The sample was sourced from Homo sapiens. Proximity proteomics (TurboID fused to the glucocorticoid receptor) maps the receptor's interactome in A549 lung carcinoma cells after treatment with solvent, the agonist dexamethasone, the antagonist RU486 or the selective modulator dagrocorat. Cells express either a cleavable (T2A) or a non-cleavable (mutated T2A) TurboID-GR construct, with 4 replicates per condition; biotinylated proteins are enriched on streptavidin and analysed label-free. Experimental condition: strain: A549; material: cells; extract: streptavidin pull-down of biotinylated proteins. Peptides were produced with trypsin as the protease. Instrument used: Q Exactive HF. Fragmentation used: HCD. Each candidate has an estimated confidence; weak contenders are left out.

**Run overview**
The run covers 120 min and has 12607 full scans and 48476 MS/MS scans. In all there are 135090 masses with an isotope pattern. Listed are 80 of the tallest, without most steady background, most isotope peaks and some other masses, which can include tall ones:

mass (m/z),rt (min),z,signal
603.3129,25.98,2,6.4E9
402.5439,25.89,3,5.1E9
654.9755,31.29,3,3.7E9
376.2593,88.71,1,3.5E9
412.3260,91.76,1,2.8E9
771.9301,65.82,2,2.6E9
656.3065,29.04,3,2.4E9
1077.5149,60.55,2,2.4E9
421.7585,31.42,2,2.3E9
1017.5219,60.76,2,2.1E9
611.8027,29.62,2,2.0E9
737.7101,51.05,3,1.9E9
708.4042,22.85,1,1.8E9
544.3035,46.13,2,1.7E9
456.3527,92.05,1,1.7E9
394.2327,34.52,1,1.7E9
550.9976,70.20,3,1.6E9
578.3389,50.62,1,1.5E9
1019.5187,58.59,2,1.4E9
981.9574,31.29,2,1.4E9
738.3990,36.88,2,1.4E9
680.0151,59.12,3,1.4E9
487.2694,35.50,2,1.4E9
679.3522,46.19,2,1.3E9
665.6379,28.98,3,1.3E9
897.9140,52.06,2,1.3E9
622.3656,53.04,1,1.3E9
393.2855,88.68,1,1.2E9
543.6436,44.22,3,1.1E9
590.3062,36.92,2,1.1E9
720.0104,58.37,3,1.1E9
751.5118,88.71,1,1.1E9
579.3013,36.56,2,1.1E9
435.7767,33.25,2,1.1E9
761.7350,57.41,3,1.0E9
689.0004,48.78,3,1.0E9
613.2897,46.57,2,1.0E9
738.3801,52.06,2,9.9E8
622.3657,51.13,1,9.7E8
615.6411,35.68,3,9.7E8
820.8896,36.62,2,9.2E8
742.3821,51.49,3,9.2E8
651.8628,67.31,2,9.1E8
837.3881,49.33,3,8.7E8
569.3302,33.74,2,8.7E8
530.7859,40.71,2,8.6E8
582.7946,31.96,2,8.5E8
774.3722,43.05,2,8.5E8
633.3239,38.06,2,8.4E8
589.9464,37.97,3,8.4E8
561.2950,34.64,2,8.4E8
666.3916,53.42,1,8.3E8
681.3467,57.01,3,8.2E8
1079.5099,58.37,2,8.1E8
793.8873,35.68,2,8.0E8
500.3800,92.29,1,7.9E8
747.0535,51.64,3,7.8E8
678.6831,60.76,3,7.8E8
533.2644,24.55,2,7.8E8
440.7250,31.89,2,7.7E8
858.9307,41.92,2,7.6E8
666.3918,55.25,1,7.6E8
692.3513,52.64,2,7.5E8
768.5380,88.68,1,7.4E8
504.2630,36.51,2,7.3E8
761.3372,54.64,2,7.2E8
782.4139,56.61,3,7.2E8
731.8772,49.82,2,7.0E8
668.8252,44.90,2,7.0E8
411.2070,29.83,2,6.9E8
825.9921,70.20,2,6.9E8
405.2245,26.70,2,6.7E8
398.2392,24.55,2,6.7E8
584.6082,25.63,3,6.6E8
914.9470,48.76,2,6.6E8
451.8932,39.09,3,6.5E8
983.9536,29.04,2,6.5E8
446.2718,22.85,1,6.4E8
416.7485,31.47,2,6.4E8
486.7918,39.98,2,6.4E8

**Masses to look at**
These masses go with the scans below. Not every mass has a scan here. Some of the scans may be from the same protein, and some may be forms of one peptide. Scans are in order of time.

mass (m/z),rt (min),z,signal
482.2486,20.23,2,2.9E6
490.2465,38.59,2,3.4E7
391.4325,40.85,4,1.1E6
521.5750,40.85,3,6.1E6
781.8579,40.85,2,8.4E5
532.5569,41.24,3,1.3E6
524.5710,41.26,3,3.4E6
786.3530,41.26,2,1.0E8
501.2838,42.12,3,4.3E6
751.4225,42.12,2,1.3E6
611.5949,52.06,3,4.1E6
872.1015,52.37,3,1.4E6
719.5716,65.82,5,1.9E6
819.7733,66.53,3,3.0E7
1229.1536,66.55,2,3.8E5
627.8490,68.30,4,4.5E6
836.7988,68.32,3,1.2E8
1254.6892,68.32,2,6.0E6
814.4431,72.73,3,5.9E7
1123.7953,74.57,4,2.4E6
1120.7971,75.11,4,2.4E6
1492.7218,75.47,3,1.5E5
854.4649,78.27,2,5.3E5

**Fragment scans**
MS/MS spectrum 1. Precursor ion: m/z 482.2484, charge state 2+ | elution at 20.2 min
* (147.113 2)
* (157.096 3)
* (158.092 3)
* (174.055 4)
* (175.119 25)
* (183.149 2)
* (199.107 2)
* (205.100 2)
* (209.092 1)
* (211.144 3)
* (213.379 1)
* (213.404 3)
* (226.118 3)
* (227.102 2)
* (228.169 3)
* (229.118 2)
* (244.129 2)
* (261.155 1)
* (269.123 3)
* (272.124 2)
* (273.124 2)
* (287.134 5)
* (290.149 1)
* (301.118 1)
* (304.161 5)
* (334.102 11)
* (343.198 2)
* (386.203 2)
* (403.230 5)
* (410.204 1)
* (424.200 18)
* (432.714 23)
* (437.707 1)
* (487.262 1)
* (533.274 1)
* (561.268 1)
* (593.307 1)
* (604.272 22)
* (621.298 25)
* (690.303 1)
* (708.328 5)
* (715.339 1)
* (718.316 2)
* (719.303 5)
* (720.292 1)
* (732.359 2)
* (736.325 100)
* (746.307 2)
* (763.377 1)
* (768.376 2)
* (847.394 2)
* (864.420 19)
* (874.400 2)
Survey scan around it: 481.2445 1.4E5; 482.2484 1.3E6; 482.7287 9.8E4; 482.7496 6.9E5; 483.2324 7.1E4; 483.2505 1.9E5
Likeliest peptide: VKDW[+31.9898]VER
Probability correct: 90%
Fragment matches:
158.092  y1-NH3
175.119  y1
211.144  b2-NH3
228.169  b2
229.118  int VE
244.129  int KD
287.134  y2-NH3
304.161  y2
334.102  int DW[+31.9898]
343.198  b3
386.203  y3-NH3
403.230  y3
424.200  y6-NH3++
432.714  y6++
533.274  a4
561.268  b4
604.272  y4-NH3
621.298  y4
718.316  y5-H2O
719.303  y5-NH3
736.325  y5
847.394  y6-NH3
864.420  y6

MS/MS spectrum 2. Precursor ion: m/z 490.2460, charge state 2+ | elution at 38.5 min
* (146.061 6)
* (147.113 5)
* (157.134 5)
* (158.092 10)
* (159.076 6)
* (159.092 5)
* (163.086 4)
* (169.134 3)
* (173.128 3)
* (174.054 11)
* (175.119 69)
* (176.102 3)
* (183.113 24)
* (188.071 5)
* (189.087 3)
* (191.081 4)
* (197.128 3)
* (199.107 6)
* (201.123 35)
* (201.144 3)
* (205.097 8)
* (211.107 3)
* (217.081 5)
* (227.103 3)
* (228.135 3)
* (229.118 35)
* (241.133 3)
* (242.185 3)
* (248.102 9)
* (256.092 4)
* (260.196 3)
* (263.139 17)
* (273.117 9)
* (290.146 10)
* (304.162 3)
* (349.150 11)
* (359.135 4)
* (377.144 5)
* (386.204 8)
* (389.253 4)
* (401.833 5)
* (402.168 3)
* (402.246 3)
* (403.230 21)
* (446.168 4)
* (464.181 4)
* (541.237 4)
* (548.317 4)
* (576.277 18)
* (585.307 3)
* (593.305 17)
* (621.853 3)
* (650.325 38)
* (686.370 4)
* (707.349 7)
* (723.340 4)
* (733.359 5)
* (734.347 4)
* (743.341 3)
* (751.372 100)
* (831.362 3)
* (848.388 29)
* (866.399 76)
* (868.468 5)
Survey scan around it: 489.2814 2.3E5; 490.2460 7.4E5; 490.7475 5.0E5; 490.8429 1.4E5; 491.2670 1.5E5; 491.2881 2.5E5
Likeliest peptide: IDTGW[+3.9949]LDR
Probability correct: 90%
Fragment matches:
158.092  y1-NH3
159.076  int TG
159.092  imm W
175.119  y1
189.087  int DT-CO
201.123  a2
211.107  b2-H2O
217.081  int DT
229.118  b2
248.102  int GW[+3.9949]
273.117  y2-NH3
290.146  y2
304.162  int W[+3.9949]L
349.150  int TGW[+3.9949]
386.204  y3-NH3
403.230  y3
464.181  int DTGW[+3.9949]
576.277  y4-NH3
593.305  y4
650.325  y5
733.359  y6-H2O
734.347  y6-NH3
751.372  y6
848.388  y7-H2O
866.399  y7

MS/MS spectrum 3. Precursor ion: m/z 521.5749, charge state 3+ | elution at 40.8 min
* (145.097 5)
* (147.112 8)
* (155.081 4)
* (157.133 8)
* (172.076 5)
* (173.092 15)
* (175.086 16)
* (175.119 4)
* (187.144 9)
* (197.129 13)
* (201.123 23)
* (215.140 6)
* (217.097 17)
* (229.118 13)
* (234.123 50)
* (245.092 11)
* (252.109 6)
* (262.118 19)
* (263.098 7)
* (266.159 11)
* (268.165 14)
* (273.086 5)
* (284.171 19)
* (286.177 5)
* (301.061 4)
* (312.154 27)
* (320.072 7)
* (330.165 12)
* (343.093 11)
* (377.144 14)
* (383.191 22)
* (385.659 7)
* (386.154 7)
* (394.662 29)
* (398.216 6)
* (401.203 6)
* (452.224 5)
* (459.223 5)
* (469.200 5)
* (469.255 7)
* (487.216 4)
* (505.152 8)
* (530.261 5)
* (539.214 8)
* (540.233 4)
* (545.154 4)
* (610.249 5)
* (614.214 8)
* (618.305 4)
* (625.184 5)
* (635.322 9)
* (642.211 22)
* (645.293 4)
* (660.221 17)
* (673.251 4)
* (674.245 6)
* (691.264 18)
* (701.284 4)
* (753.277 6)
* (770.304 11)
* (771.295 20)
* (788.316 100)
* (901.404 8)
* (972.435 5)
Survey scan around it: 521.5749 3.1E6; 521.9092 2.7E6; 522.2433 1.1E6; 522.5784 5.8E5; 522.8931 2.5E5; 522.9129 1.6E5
Likeliest peptide: NFDLTAIPC[+119.0041]ANHK
Probability correct: 90%
Fragment matches:
145.097  int TA-CO
147.112  y1
155.081  int TA-H2O
173.092  int TA
187.144  int LT-CO
197.129  int LT-H2O
201.123  int DL-CO
215.140  int LT
229.118  int DL
234.123  a2
245.092  b2-NH3
252.109  int NH
262.118  b2
266.159  y2-H2O
268.165  int LTA-H2O
284.171  y2
286.177  int LTA
312.154  int DLT-H2O
320.072  int PC[+119.0041]
330.165  int DLT
377.144  b3
394.662  y6++
398.216  y3
401.203  int DLTA
452.224  y4-NH3
469.255  y4
505.152  int PC[+119.0041]AN
642.211  int PC[+119.0041]ANH
645.293  b6-NH3
691.264  y5
771.295  y6-NH3
788.316  y6
901.404  y7
972.435  y8

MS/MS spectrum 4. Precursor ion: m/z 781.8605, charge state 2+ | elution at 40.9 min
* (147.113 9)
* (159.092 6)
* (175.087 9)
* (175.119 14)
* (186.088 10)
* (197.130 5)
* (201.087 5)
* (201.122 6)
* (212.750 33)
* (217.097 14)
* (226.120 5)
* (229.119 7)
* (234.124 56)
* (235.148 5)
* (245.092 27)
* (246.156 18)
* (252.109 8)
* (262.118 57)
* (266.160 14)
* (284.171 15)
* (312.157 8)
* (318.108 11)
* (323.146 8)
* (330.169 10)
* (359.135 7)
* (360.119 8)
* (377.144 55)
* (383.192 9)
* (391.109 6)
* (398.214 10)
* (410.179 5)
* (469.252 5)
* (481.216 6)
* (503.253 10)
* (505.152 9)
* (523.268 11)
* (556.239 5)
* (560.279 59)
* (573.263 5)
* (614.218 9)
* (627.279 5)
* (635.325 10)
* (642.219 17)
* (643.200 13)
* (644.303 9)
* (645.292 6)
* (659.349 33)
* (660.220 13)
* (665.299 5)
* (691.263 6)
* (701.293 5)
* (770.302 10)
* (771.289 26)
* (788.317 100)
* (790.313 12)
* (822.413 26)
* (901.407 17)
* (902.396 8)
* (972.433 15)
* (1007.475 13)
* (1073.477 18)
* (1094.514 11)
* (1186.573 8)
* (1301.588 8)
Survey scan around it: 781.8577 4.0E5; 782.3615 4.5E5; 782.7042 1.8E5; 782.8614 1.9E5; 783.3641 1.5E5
Same neutral mass as scan 3, in a different charge state and at about the same time. The peaks in common include that scan's y1, y2, y3, y4, y5, y6, y7 and y8.
Likeliest peptide: NFDLTAIPC[+119.0041]ANHK
Probability correct: 90%
Fragment matches:
147.113  y1
186.088  int AN
201.122  int DL-CO
229.119  int DL
234.124  a2
245.092  b2-NH3
252.109  int NH
262.118  b2
266.160  y2-H2O
284.171  y2
323.146  int ANH
359.135  b3-H2O
360.119  b3-NH3
377.144  b3
391.109  int PC[+119.0041]A
398.214  y3
469.252  y4
505.152  int PC[+119.0041]AN
573.263  b5-H2O
644.303  b6-H2O
645.292  b6-NH3
691.263  y5
771.289  y6-NH3
788.317  y6
901.407  y7
972.433  y8
1073.477  y9
1186.573  y10
1301.588  y11

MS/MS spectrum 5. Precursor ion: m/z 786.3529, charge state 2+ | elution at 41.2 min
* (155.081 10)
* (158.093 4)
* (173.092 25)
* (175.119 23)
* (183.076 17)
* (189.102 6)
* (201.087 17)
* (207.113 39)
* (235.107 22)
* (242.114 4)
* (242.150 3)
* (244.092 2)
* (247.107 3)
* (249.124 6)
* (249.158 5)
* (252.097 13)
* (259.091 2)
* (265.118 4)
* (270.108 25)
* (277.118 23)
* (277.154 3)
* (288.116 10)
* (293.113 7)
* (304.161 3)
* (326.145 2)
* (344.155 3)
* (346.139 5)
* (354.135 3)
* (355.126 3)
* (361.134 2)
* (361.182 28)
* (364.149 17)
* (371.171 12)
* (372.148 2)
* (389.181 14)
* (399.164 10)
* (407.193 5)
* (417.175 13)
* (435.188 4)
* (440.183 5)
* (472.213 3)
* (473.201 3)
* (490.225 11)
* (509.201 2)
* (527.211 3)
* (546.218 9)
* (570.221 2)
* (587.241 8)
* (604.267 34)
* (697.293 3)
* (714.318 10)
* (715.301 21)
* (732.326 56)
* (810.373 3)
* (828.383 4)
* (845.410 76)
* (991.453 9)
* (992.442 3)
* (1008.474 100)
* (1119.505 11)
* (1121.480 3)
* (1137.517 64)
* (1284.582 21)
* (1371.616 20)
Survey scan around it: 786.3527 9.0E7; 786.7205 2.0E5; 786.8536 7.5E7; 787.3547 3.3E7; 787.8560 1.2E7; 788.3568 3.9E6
Likeliest peptide: EASFEYLQNEGER
Probability correct: 99%
Fragment matches:
158.093  y1-NH3
173.092  a2
175.119  y1
183.076  b2-H2O
201.087  b2
207.113  int SF-CO
235.107  int SF
242.150  int LQ
244.092  int NE
249.124  int FE-CO
249.158  int YL-CO
265.118  int EY-CO
270.108  b3-H2O
277.118  int FE
277.154  int YL
288.116  b3
293.113  int EY
304.161  y2
344.155  y3-NH3
346.139  int SFE-H2O
361.182  y3
364.149  int SFE
407.193  a4
417.175  b4-H2O
435.188  b4
440.183  int FEY
472.213  y4-H2O
473.201  y4-NH3
490.225  y4
527.211  int SFEY
546.218  b5-H2O
587.241  y5-NH3
604.267  y5
714.318  y6-H2O
715.301  y6-NH3
732.326  y6
828.383  y7-NH3
845.410  y7
991.453  y8-NH3
1008.474  y8
1119.505  y9-H2O
1137.517  y9
1284.582  y10
1371.616  y11

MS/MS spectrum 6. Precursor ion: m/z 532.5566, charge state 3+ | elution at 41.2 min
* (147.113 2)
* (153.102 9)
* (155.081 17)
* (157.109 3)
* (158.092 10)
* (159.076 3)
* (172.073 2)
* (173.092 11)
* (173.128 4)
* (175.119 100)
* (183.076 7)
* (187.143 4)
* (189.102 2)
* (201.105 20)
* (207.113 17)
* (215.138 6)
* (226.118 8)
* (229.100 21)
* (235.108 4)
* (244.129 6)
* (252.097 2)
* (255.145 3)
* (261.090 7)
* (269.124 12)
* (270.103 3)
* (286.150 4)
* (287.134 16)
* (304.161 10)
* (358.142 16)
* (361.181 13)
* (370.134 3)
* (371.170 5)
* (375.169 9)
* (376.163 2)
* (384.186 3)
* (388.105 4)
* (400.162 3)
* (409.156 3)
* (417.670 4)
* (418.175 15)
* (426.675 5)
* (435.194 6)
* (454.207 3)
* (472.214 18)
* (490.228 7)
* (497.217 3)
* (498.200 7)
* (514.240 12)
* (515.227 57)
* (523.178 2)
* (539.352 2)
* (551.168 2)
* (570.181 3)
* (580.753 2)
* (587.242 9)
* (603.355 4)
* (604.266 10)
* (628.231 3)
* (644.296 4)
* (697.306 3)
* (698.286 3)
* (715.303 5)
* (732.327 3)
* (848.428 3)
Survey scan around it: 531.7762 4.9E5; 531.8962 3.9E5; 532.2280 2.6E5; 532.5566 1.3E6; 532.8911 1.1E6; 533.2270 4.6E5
Likeliest peptide: no peptide assigned

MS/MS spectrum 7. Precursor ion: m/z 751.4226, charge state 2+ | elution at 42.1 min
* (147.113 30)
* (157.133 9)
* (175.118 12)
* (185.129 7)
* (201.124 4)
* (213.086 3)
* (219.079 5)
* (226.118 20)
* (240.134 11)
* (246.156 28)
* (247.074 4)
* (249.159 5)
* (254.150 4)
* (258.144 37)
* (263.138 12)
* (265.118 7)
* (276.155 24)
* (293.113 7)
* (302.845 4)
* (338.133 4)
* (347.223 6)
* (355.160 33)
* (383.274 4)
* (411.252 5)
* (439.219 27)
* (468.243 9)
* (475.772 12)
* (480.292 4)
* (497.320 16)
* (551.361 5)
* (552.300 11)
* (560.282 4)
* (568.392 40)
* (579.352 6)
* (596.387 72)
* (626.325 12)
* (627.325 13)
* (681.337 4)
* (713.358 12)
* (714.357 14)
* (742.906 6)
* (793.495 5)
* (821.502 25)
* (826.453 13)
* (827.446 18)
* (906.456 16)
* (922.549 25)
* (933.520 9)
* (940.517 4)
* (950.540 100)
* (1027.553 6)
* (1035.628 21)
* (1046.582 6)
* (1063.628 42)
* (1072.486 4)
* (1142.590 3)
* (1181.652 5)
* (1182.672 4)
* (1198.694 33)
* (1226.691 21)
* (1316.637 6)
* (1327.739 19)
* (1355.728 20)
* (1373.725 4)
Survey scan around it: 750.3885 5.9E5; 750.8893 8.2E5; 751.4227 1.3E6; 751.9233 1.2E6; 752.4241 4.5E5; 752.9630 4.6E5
Likeliest peptide: RILNVPQELYEK
Probability correct: 99%
Fragment matches:
147.113  y1
226.118  int PQ
258.144  y2-H2O
265.118  int YE-CO
276.155  y2
293.113  int YE
347.223  b6++
355.160  int PQE
383.274  b3
411.252  b7++
439.219  y3
468.243  int PQEL
475.772  b8++
480.292  b4-NH3
497.320  b4
552.300  y4
560.282  y9++
568.392  a5
579.352  b5-NH3
596.387  b5
681.337  y5
742.906  precursor-NH3++
821.502  b7
906.456  y7
922.549  a8
933.520  b8-NH3
950.540  b8
1035.628  a9
1063.628  b9
1198.694  a10
1226.691  b10
1327.739  y11-H2O
1355.728  b11

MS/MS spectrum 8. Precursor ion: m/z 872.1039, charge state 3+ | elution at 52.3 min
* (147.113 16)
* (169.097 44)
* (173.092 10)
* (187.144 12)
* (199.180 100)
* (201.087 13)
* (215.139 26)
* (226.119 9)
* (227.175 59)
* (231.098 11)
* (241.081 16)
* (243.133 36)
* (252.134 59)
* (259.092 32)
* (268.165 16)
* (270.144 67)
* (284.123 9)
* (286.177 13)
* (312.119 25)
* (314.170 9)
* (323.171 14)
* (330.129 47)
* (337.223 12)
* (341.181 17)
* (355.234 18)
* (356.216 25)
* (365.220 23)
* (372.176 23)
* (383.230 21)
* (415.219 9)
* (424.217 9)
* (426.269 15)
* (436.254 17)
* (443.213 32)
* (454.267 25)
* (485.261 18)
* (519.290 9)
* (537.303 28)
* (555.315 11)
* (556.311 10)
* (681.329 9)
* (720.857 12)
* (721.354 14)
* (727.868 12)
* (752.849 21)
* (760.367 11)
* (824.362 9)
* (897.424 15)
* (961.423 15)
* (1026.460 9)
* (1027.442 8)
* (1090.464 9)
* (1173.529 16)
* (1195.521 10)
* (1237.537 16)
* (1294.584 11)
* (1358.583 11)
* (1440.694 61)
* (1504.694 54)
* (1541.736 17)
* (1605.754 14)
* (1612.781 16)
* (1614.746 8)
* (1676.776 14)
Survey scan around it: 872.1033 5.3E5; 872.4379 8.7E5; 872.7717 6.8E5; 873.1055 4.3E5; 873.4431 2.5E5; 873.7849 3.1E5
Likeliest peptide: IIEEAPATIATPAVFEHM[+15.9949]EQCAVK
Probability correct: 90%
Fragment matches:
147.113  y1
199.180  a2
227.175  b2
252.134  int PAT-H2O
268.165  int PAV
270.144  int PAT
286.177  int ATI
312.119  int EEA-H2O
330.129  int EEA
341.181  int APAT
356.216  b3
372.176  int IEE
383.230  int PATI
443.213  int IEEA
454.267  int PATIA
485.261  b4
555.315  int PATIAT
752.849  y13++
760.367  y7-CH4SO
824.362  y7
897.424  y8-CH4SO
961.423  y8
1026.460  y9-CH4SO
1090.464  y9
1173.529  y10-CH4SO
1237.537  y10
1440.694  y13-CH4SO
1504.694  y13
1541.736  y14-CH4SO
1605.754  y14
1612.781  y15-CH4SO
1676.776  y15

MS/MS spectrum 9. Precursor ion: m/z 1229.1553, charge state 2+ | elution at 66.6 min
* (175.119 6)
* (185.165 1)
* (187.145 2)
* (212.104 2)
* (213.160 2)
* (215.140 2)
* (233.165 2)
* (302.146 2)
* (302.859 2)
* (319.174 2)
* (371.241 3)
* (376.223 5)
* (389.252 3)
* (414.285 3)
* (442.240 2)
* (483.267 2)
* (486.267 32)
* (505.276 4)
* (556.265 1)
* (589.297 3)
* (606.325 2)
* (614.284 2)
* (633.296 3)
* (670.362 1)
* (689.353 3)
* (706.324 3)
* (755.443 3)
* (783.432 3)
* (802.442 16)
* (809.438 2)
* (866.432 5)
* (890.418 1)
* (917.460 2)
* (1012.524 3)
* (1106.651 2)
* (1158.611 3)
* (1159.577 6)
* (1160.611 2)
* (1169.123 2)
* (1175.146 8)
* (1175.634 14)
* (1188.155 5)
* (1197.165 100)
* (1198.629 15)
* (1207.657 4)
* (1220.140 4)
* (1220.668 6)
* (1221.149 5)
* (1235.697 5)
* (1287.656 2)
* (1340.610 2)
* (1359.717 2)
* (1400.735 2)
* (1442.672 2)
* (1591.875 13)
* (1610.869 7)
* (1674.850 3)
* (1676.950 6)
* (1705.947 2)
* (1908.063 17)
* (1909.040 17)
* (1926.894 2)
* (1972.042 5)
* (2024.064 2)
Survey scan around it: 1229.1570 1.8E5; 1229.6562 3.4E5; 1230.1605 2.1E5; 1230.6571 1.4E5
Likeliest peptide: TLRDPSLPLLELQDIM[+15.9949]TSVSGR
Probability correct: 99%
Fragment matches:
175.119  y1
187.145  a2
215.140  b2
302.146  y3-NH3
319.174  y3
371.241  b3
486.267  b4
505.276  y5
589.297  y6-NH3
606.325  y6
670.362  b6
689.353  y7-CH4SO
755.443  a7
783.432  b7
802.442  y8-CH4SO
866.432  y8
1106.651  b10
1158.611  y11-CH4SO
1197.165  precursor-CH4SO++
1220.140  precursor-H2O++
1235.697  b11
1287.656  y12-CH4SO
1400.735  y13-CH4SO
1591.875  b14
1610.869  y15-CH4SO
1674.850  y15
1972.042  y18

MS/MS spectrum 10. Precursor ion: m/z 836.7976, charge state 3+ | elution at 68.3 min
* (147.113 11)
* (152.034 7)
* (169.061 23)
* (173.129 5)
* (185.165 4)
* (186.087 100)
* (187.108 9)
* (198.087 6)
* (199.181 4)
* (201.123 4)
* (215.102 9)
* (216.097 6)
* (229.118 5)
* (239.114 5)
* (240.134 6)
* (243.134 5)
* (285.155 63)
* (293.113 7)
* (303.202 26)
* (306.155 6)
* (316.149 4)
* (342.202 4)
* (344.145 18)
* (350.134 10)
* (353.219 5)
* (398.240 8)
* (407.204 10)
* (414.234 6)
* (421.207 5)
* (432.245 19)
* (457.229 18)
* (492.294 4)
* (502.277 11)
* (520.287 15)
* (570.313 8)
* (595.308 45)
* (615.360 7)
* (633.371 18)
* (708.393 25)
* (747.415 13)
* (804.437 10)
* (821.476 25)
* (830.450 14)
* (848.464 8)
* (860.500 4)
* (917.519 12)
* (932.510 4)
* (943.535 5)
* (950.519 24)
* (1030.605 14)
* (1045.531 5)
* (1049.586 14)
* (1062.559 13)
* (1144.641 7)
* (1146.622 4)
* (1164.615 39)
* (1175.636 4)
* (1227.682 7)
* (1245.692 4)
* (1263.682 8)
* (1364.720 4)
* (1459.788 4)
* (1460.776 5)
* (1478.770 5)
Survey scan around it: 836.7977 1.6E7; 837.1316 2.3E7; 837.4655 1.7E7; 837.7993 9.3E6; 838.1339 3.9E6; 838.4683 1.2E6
Likeliest peptide: GQVLPAHTLLNTVDVELIYEGVK
Probability correct: 99%
Fragment matches:
147.113  y1
169.061  b2-NH3
173.129  int TV-CO
186.087  b2
187.108  int VD-CO
198.087  int NT-H2O
201.123  int TV
215.102  int VD
216.097  int NT
229.118  int VE
239.114  int HT
243.134  int EL
285.155  b3
293.113  int YE
303.202  y3
306.155  int PAH
316.149  int TVD
342.202  int VEL
344.145  int DVE
350.134  int YEG
398.240  b4
407.204  int PAHT
414.234  y4-H2O
432.245  y4
457.229  int DVEL
520.287  int PAHTL
595.308  y5
633.371  int PAHTLL
708.393  y6
804.437  b8
821.476  y7
917.519  b9
932.510  y8-H2O
950.519  y8
1030.605  b10
1049.586  y9
1144.641  b11
1164.615  y10
1227.682  b12-H2O
1245.692  b12
1263.682  y11
1364.720  y12
1459.788  b14
1478.770  y13

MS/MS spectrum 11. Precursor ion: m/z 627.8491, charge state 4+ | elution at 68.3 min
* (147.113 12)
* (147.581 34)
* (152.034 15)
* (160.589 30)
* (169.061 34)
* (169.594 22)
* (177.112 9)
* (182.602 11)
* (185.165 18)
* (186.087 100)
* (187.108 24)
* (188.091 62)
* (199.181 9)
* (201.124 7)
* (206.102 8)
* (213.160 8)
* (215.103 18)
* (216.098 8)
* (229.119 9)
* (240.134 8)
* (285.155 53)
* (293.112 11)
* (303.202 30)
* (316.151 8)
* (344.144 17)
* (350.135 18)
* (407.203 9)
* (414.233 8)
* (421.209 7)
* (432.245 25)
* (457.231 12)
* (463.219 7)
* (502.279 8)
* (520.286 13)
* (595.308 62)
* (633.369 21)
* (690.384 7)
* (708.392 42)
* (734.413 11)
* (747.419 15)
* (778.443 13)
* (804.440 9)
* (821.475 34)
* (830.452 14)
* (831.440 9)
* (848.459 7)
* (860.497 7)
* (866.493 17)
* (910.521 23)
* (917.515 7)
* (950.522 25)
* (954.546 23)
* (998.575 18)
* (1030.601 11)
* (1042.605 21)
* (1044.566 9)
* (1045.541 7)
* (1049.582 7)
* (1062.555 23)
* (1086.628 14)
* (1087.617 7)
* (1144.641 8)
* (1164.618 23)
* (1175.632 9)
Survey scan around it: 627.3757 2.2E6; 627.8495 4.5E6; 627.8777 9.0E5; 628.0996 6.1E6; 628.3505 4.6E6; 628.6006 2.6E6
The same neutral mass as scan 10, in a different charge state and at about the same time. The peaks in common include that scan's y3, y4, y5, y6, y7, y8, y9 and y10.
Likeliest peptide: GQVLPAHTLLNTVDVELIYEGVK
Probability correct: 99%
Fragment matches:
147.113  y1
169.061  b2-NH3
185.165  int VL-CO
186.087  b2
187.108  int VD-CO
201.124  int TV
213.160  int VL
215.103  int VD
216.098  int NT
229.119  int VE
285.155  b3
293.112  int YE
303.202  y3
316.151  int TVD
344.144  int DVE
350.135  int YEG
407.203  int PAHT
414.233  y4-H2O
432.245  y4
457.231  int DVEL
463.219  int IYEG
520.286  int PAHTL
595.308  y5
633.369  int PAHTLL
690.384  y6-H2O
708.392  y6
804.440  b8
821.475  y7
917.515  b9
950.522  y8
1030.601  b10
1049.582  y9
1144.641  b11
1164.618  y10

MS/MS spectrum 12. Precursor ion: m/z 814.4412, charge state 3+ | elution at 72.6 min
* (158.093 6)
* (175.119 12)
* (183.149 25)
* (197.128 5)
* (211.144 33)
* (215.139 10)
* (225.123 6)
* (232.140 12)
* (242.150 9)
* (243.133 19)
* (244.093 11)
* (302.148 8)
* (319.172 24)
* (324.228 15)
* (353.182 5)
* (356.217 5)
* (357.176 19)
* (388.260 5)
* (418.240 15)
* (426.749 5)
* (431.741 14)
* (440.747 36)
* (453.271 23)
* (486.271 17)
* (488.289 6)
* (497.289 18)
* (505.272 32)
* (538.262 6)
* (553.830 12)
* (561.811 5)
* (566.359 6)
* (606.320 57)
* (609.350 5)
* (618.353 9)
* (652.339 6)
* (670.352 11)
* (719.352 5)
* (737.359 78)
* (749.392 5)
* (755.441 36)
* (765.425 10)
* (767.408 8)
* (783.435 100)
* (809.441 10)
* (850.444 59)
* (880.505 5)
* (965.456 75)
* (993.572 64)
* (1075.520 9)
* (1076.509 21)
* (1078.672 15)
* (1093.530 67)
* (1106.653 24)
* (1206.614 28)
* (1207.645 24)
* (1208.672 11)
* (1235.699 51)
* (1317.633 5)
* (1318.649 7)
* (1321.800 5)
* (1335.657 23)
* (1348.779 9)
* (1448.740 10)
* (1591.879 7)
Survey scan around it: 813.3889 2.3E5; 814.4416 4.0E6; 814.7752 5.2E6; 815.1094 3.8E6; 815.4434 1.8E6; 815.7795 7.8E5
Against scan 9, the neutral mass is about 15.99 Da lighter. The peaks in common include scan 9's b7, b10, b11, b14, y1, y3, y5 and y6. Moved by the same mass: that scan's y8 to 850.444.
Likeliest peptide: TLRDPSLPLLELQDIMTSVSGR
Probability correct: 99%
Fragment matches:
158.093  y1-NH3
175.119  y1
183.149  int LP-CO
197.128  b2-H2O
211.144  int LP
215.139  b2
225.123  int LE-H2O
232.140  y2
242.150  int LQ
243.133  int LE
244.093  int QD
302.148  y3-NH3
319.172  y3
324.228  int LPL
356.217  int LLE
357.176  int LQD
418.240  y4
431.741  b8-H2O++
440.747  b8++
453.271  int PLLE
486.271  b4
488.289  b9-H2O++
497.289  b9++
505.272  y5
538.262  y10-H2O++
553.830  b10++
606.320  y6
609.350  b11-H2O++
618.353  b11++
652.339  b6-H2O
670.352  b6
719.352  y7-H2O
737.359  y7
755.441  a7
765.425  b7-H2O
783.435  b7
850.444  y8
993.572  b9
1075.520  y10-H2O
1076.509  y10-NH3
1093.530  y10
1106.653  b10
1206.614  y11
1235.699  b11
1335.657  y12
1348.779  b12
1448.740  y13
1591.879  b14

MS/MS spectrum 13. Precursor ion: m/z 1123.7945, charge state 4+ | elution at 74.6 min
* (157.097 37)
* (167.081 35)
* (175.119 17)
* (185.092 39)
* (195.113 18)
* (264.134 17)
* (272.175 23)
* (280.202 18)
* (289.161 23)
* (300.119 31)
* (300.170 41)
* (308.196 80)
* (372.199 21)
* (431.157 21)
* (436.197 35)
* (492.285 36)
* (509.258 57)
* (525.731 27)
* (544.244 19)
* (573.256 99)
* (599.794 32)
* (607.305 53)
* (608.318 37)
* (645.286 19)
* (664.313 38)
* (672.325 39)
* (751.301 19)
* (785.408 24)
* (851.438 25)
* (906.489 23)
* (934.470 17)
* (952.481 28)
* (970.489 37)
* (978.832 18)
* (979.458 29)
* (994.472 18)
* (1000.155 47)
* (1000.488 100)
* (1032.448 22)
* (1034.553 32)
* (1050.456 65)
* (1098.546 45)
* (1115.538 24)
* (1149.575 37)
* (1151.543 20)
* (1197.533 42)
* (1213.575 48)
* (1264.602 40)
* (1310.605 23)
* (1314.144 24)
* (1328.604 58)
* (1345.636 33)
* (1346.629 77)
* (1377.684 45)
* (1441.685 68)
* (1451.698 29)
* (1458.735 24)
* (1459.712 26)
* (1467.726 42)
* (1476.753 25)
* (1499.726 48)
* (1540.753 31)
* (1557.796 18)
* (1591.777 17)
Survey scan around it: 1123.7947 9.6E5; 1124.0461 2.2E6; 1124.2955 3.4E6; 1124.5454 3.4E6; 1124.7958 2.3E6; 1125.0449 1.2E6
Likeliest peptide: LWESM[+15.9949]STQAFLPSPPLPSDMLTYTELVLDDQGQLVHM[+15.9949]NR
Probability correct: 90%
Fragment matches:
175.119  y1
272.175  a2
289.161  y2
300.119  int PSD
300.170  b2
308.196  int PPL
372.199  y3-CH4SO
431.157  int PSDM
436.197  y3
492.285  int PSPPL
509.258  y4-CH4SO
544.244  int PSDML
573.256  y4
607.305  int PPLPSD
645.286  int PSDMLT
672.325  y5
785.408  y6
906.489  y8-CH4SO
970.489  y8
1000.155  y26+++
1000.488  y26+++ M+1
1032.448  b9-H2O
1034.553  y9-CH4SO
1050.456  b9
1098.546  y9
1149.575  y10-CH4SO
1197.533  b10
1213.575  y10
1264.602  y11-CH4SO
1310.605  b11
1328.604  y11
1377.684  y12-CH4SO
1441.685  y12
1476.753  y13-CH4SO
1499.726  y26++
1540.753  y13

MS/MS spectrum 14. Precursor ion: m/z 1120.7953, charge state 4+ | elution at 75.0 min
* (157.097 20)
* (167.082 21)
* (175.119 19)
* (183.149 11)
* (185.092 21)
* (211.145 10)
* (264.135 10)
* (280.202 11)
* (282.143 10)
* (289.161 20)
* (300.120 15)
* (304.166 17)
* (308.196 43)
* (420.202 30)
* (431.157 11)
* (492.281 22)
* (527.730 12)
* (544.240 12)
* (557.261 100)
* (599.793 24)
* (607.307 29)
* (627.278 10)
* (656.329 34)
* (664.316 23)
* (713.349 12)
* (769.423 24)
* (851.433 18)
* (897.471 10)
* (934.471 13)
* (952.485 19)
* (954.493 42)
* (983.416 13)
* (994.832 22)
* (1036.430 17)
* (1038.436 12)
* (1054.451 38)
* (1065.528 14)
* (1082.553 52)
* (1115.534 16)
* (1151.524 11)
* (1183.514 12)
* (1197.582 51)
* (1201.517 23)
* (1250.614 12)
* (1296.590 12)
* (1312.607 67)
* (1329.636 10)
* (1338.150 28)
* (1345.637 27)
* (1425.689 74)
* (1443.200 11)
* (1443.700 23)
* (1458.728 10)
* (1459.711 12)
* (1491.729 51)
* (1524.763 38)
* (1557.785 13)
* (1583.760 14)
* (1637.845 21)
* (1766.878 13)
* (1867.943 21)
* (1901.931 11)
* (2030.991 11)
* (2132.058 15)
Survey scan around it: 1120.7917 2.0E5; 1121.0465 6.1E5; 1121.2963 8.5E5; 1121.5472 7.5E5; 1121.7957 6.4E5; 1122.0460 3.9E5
Likeliest peptide: LW[+3.9949]ESM[+15.9949]STQAFLPSPPLPSDMLTYTELVLDDQGQLVHMNR
Probability correct: 85%
Fragment matches:
157.097  int PS-CO
167.082  int PS-H2O
175.119  y1
183.149  int LP-CO
185.092  int PS
211.145  int LP
264.135  int PSP-H2O
282.143  int PSP
289.161  y2
300.120  int PSD
304.166  b2
308.196  int PPL
420.202  y3
431.157  int PSDM
492.281  int PSPPL
544.240  int PSDML
557.261  y4
607.307  int PPLPSD
656.329  y5
713.349  y12++
769.423  y6
897.471  y7
934.471  y16++
954.493  y8
983.416  b8
994.832  y26+++
1036.430  b9-H2O
1054.451  b9
1065.528  y9-NH3
1082.553  y9
1183.514  b10-H2O
1197.582  y10
1201.517  b10
1296.590  b11-H2O
1312.607  y11
1329.636  y23-NH3++
1338.150  y23++
1425.689  y12
1443.200  y25++
1443.700  y25++ M+1
1491.729  y26++
1524.763  y13
1637.845  y14
1766.878  y15
1867.943  y16
2030.991  y17
2132.058  y18

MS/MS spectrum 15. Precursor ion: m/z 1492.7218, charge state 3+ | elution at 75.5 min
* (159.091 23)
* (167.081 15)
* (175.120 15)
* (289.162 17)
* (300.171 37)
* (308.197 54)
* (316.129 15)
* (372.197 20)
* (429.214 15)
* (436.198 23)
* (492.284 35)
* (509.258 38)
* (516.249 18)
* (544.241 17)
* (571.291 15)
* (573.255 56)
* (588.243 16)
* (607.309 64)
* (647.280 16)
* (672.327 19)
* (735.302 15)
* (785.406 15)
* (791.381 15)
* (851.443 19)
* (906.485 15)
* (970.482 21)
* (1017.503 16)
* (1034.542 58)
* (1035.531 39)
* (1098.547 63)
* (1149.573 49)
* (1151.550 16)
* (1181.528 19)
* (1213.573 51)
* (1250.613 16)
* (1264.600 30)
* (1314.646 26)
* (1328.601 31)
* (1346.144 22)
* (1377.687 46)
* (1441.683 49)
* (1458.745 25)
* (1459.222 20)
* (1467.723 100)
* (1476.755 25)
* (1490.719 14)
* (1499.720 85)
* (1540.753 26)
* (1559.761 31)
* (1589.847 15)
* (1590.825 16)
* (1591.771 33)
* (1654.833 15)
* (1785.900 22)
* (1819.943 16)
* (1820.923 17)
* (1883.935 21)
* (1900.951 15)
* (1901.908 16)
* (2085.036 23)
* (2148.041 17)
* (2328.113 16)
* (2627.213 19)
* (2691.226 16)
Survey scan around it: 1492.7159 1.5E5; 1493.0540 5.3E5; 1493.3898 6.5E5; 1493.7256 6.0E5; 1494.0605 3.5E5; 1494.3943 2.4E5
Relative to scan 13, the neutral mass is about 16.01 Da lighter. The peaks in common include that scan's y6, y8, y9, y10, y11, y12, y13 and y26++. Shifted by that mass: scan 13's b10 to 1181.528.
Likeliest peptide: LWESMSTQAFLPSPPLPSDMLTYTELVLDDQGQLVHM[+15.9949]NR
Probability correct: 99%
Fragment matches:
159.091  imm W
175.120  y1
289.162  y2
300.171  b2
308.197  int PPL
316.129  int WE
372.197  y3-CH4SO
429.214  b3
436.198  y3
492.284  int PSPPL
509.258  y4-CH4SO
516.249  b4
544.241  int PSDML
573.255  y4
607.309  int PPLPSD
647.280  b5
672.327  y5
785.406  y6
906.485  y8-CH4SO
970.482  y8
1098.547  y9
1149.573  y10-CH4SO
1181.528  b10
1213.573  y10
1264.600  y11-CH4SO
1328.601  y11
1346.144  y23++
1377.687  y12-CH4SO
1441.683  y12
1476.755  y13-CH4SO
1490.719  y26-H2O++
1499.720  y26++
1540.753  y13
1589.847  y14-CH4SO
1591.771  y28++
1785.900  b16
1883.935  y16
2148.041  y18

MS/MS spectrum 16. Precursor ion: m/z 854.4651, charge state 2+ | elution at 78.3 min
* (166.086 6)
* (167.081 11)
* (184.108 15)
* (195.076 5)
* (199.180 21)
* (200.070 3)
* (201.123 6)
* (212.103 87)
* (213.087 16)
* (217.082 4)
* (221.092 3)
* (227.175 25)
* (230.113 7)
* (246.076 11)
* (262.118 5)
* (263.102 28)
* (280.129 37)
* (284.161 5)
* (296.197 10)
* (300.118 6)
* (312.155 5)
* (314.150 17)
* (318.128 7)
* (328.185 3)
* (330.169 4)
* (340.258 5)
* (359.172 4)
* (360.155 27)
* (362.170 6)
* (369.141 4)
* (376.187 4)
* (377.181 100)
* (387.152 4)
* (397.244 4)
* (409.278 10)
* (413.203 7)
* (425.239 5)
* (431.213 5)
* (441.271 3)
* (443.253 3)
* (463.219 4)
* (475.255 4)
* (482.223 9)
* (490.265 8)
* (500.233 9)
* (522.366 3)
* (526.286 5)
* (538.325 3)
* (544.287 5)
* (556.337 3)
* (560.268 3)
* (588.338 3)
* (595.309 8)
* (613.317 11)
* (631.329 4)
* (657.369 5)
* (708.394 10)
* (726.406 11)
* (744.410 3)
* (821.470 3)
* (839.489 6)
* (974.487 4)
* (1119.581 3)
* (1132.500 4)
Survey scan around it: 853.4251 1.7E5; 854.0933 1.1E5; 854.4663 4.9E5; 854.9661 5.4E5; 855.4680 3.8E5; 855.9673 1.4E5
Likeliest peptide: LILSETSIFDVLPNF
Probability correct: 99%
Fragment matches:
166.086  y1
184.108  int PN-CO
199.180  a2
201.123  int LS
212.103  int PN
217.082  int SE
227.175  b2
262.118  y2-H2O
263.102  y2-NH3
280.129  y2
300.118  int SET-H2O
318.128  int SET
328.185  int DVL
340.258  b3
359.172  y3-H2O
360.155  y3-NH3
362.170  int FDV
376.187  int IFD
377.181  y3
409.278  b4-H2O
425.239  int DVLP
431.213  int LSET
463.219  int SIFD
475.255  int IFDV
490.265  y4
538.325  b5-H2O
556.337  b5
726.406  b7-H2O
744.410  b7
839.489  b8-H2O
1119.581  b10

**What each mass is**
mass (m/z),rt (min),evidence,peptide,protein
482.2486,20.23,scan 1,VKDW[+31.9898]VER,ACACA
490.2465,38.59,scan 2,IDTGW[+3.9949]LDR,ACACA
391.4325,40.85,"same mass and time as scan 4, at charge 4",NFDLTAIPC[+119.0041]ANHK,ACACA
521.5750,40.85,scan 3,NFDLTAIPC[+119.0041]ANHK,ACACA
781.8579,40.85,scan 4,NFDLTAIPC[+119.0041]ANHK,ACACA
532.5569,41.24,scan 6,unknown,-
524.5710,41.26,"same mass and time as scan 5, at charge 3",EASFEYLQNEGER,ACACA (or a close relative)
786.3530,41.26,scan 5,EASFEYLQNEGER,ACACA (or a close relative)
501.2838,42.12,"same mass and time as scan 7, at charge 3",RILNVPQELYEK,ACACA
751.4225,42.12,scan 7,RILNVPQELYEK,ACACA
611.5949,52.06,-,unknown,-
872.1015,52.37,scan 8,IIEEAPATIATPAVFEHM[+15.9949]EQCAVK,ACACA
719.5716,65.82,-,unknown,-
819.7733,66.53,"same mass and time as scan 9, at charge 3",TLRDPSLPLLELQDIM[+15.9949]TSVSGR,ACACA
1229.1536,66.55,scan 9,TLRDPSLPLLELQDIM[+15.9949]TSVSGR,ACACA
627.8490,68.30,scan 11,GQVLPAHTLLNTVDVELIYEGVK,ACACA
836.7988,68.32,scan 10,GQVLPAHTLLNTVDVELIYEGVK,ACACA
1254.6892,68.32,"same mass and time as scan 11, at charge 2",GQVLPAHTLLNTVDVELIYEGVK,ACACA
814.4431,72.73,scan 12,TLRDPSLPLLELQDIMTSVSGR,ACACA
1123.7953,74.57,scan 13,LWESM[+15.9949]STQAFLPSPPLPSDMLTYTELVLDDQGQLVHM[+15.9949]NR,ACACA
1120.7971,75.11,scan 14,LW[+3.9949]ESM[+15.9949]STQAFLPSPPLPSDMLTYTELVLDDQGQLVHMNR,ACACA
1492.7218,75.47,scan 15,LWESMSTQAFLPSPPLPSDMLTYTELVLDDQGQLVHM[+15.9949]NR,ACACA
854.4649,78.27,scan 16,LILSETSIFDVLPNF,ACACA

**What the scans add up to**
- Scans 1, 2, 3, 4, 5, 7, 8, 9, 10, 11, 12, 13, 14, 15 and 16: 10 peptides of Acetyl-CoA carboxylase 1 (ACACA, Q13085). These scans cover residues 277-288, 387-410, 608-615, 658-680, 878-884, 888-909, 1123-1137, 1388-1400, 1436-1448 and 1612-1650 of its 2346 residues. 1 of the peptides could also come from a close relative.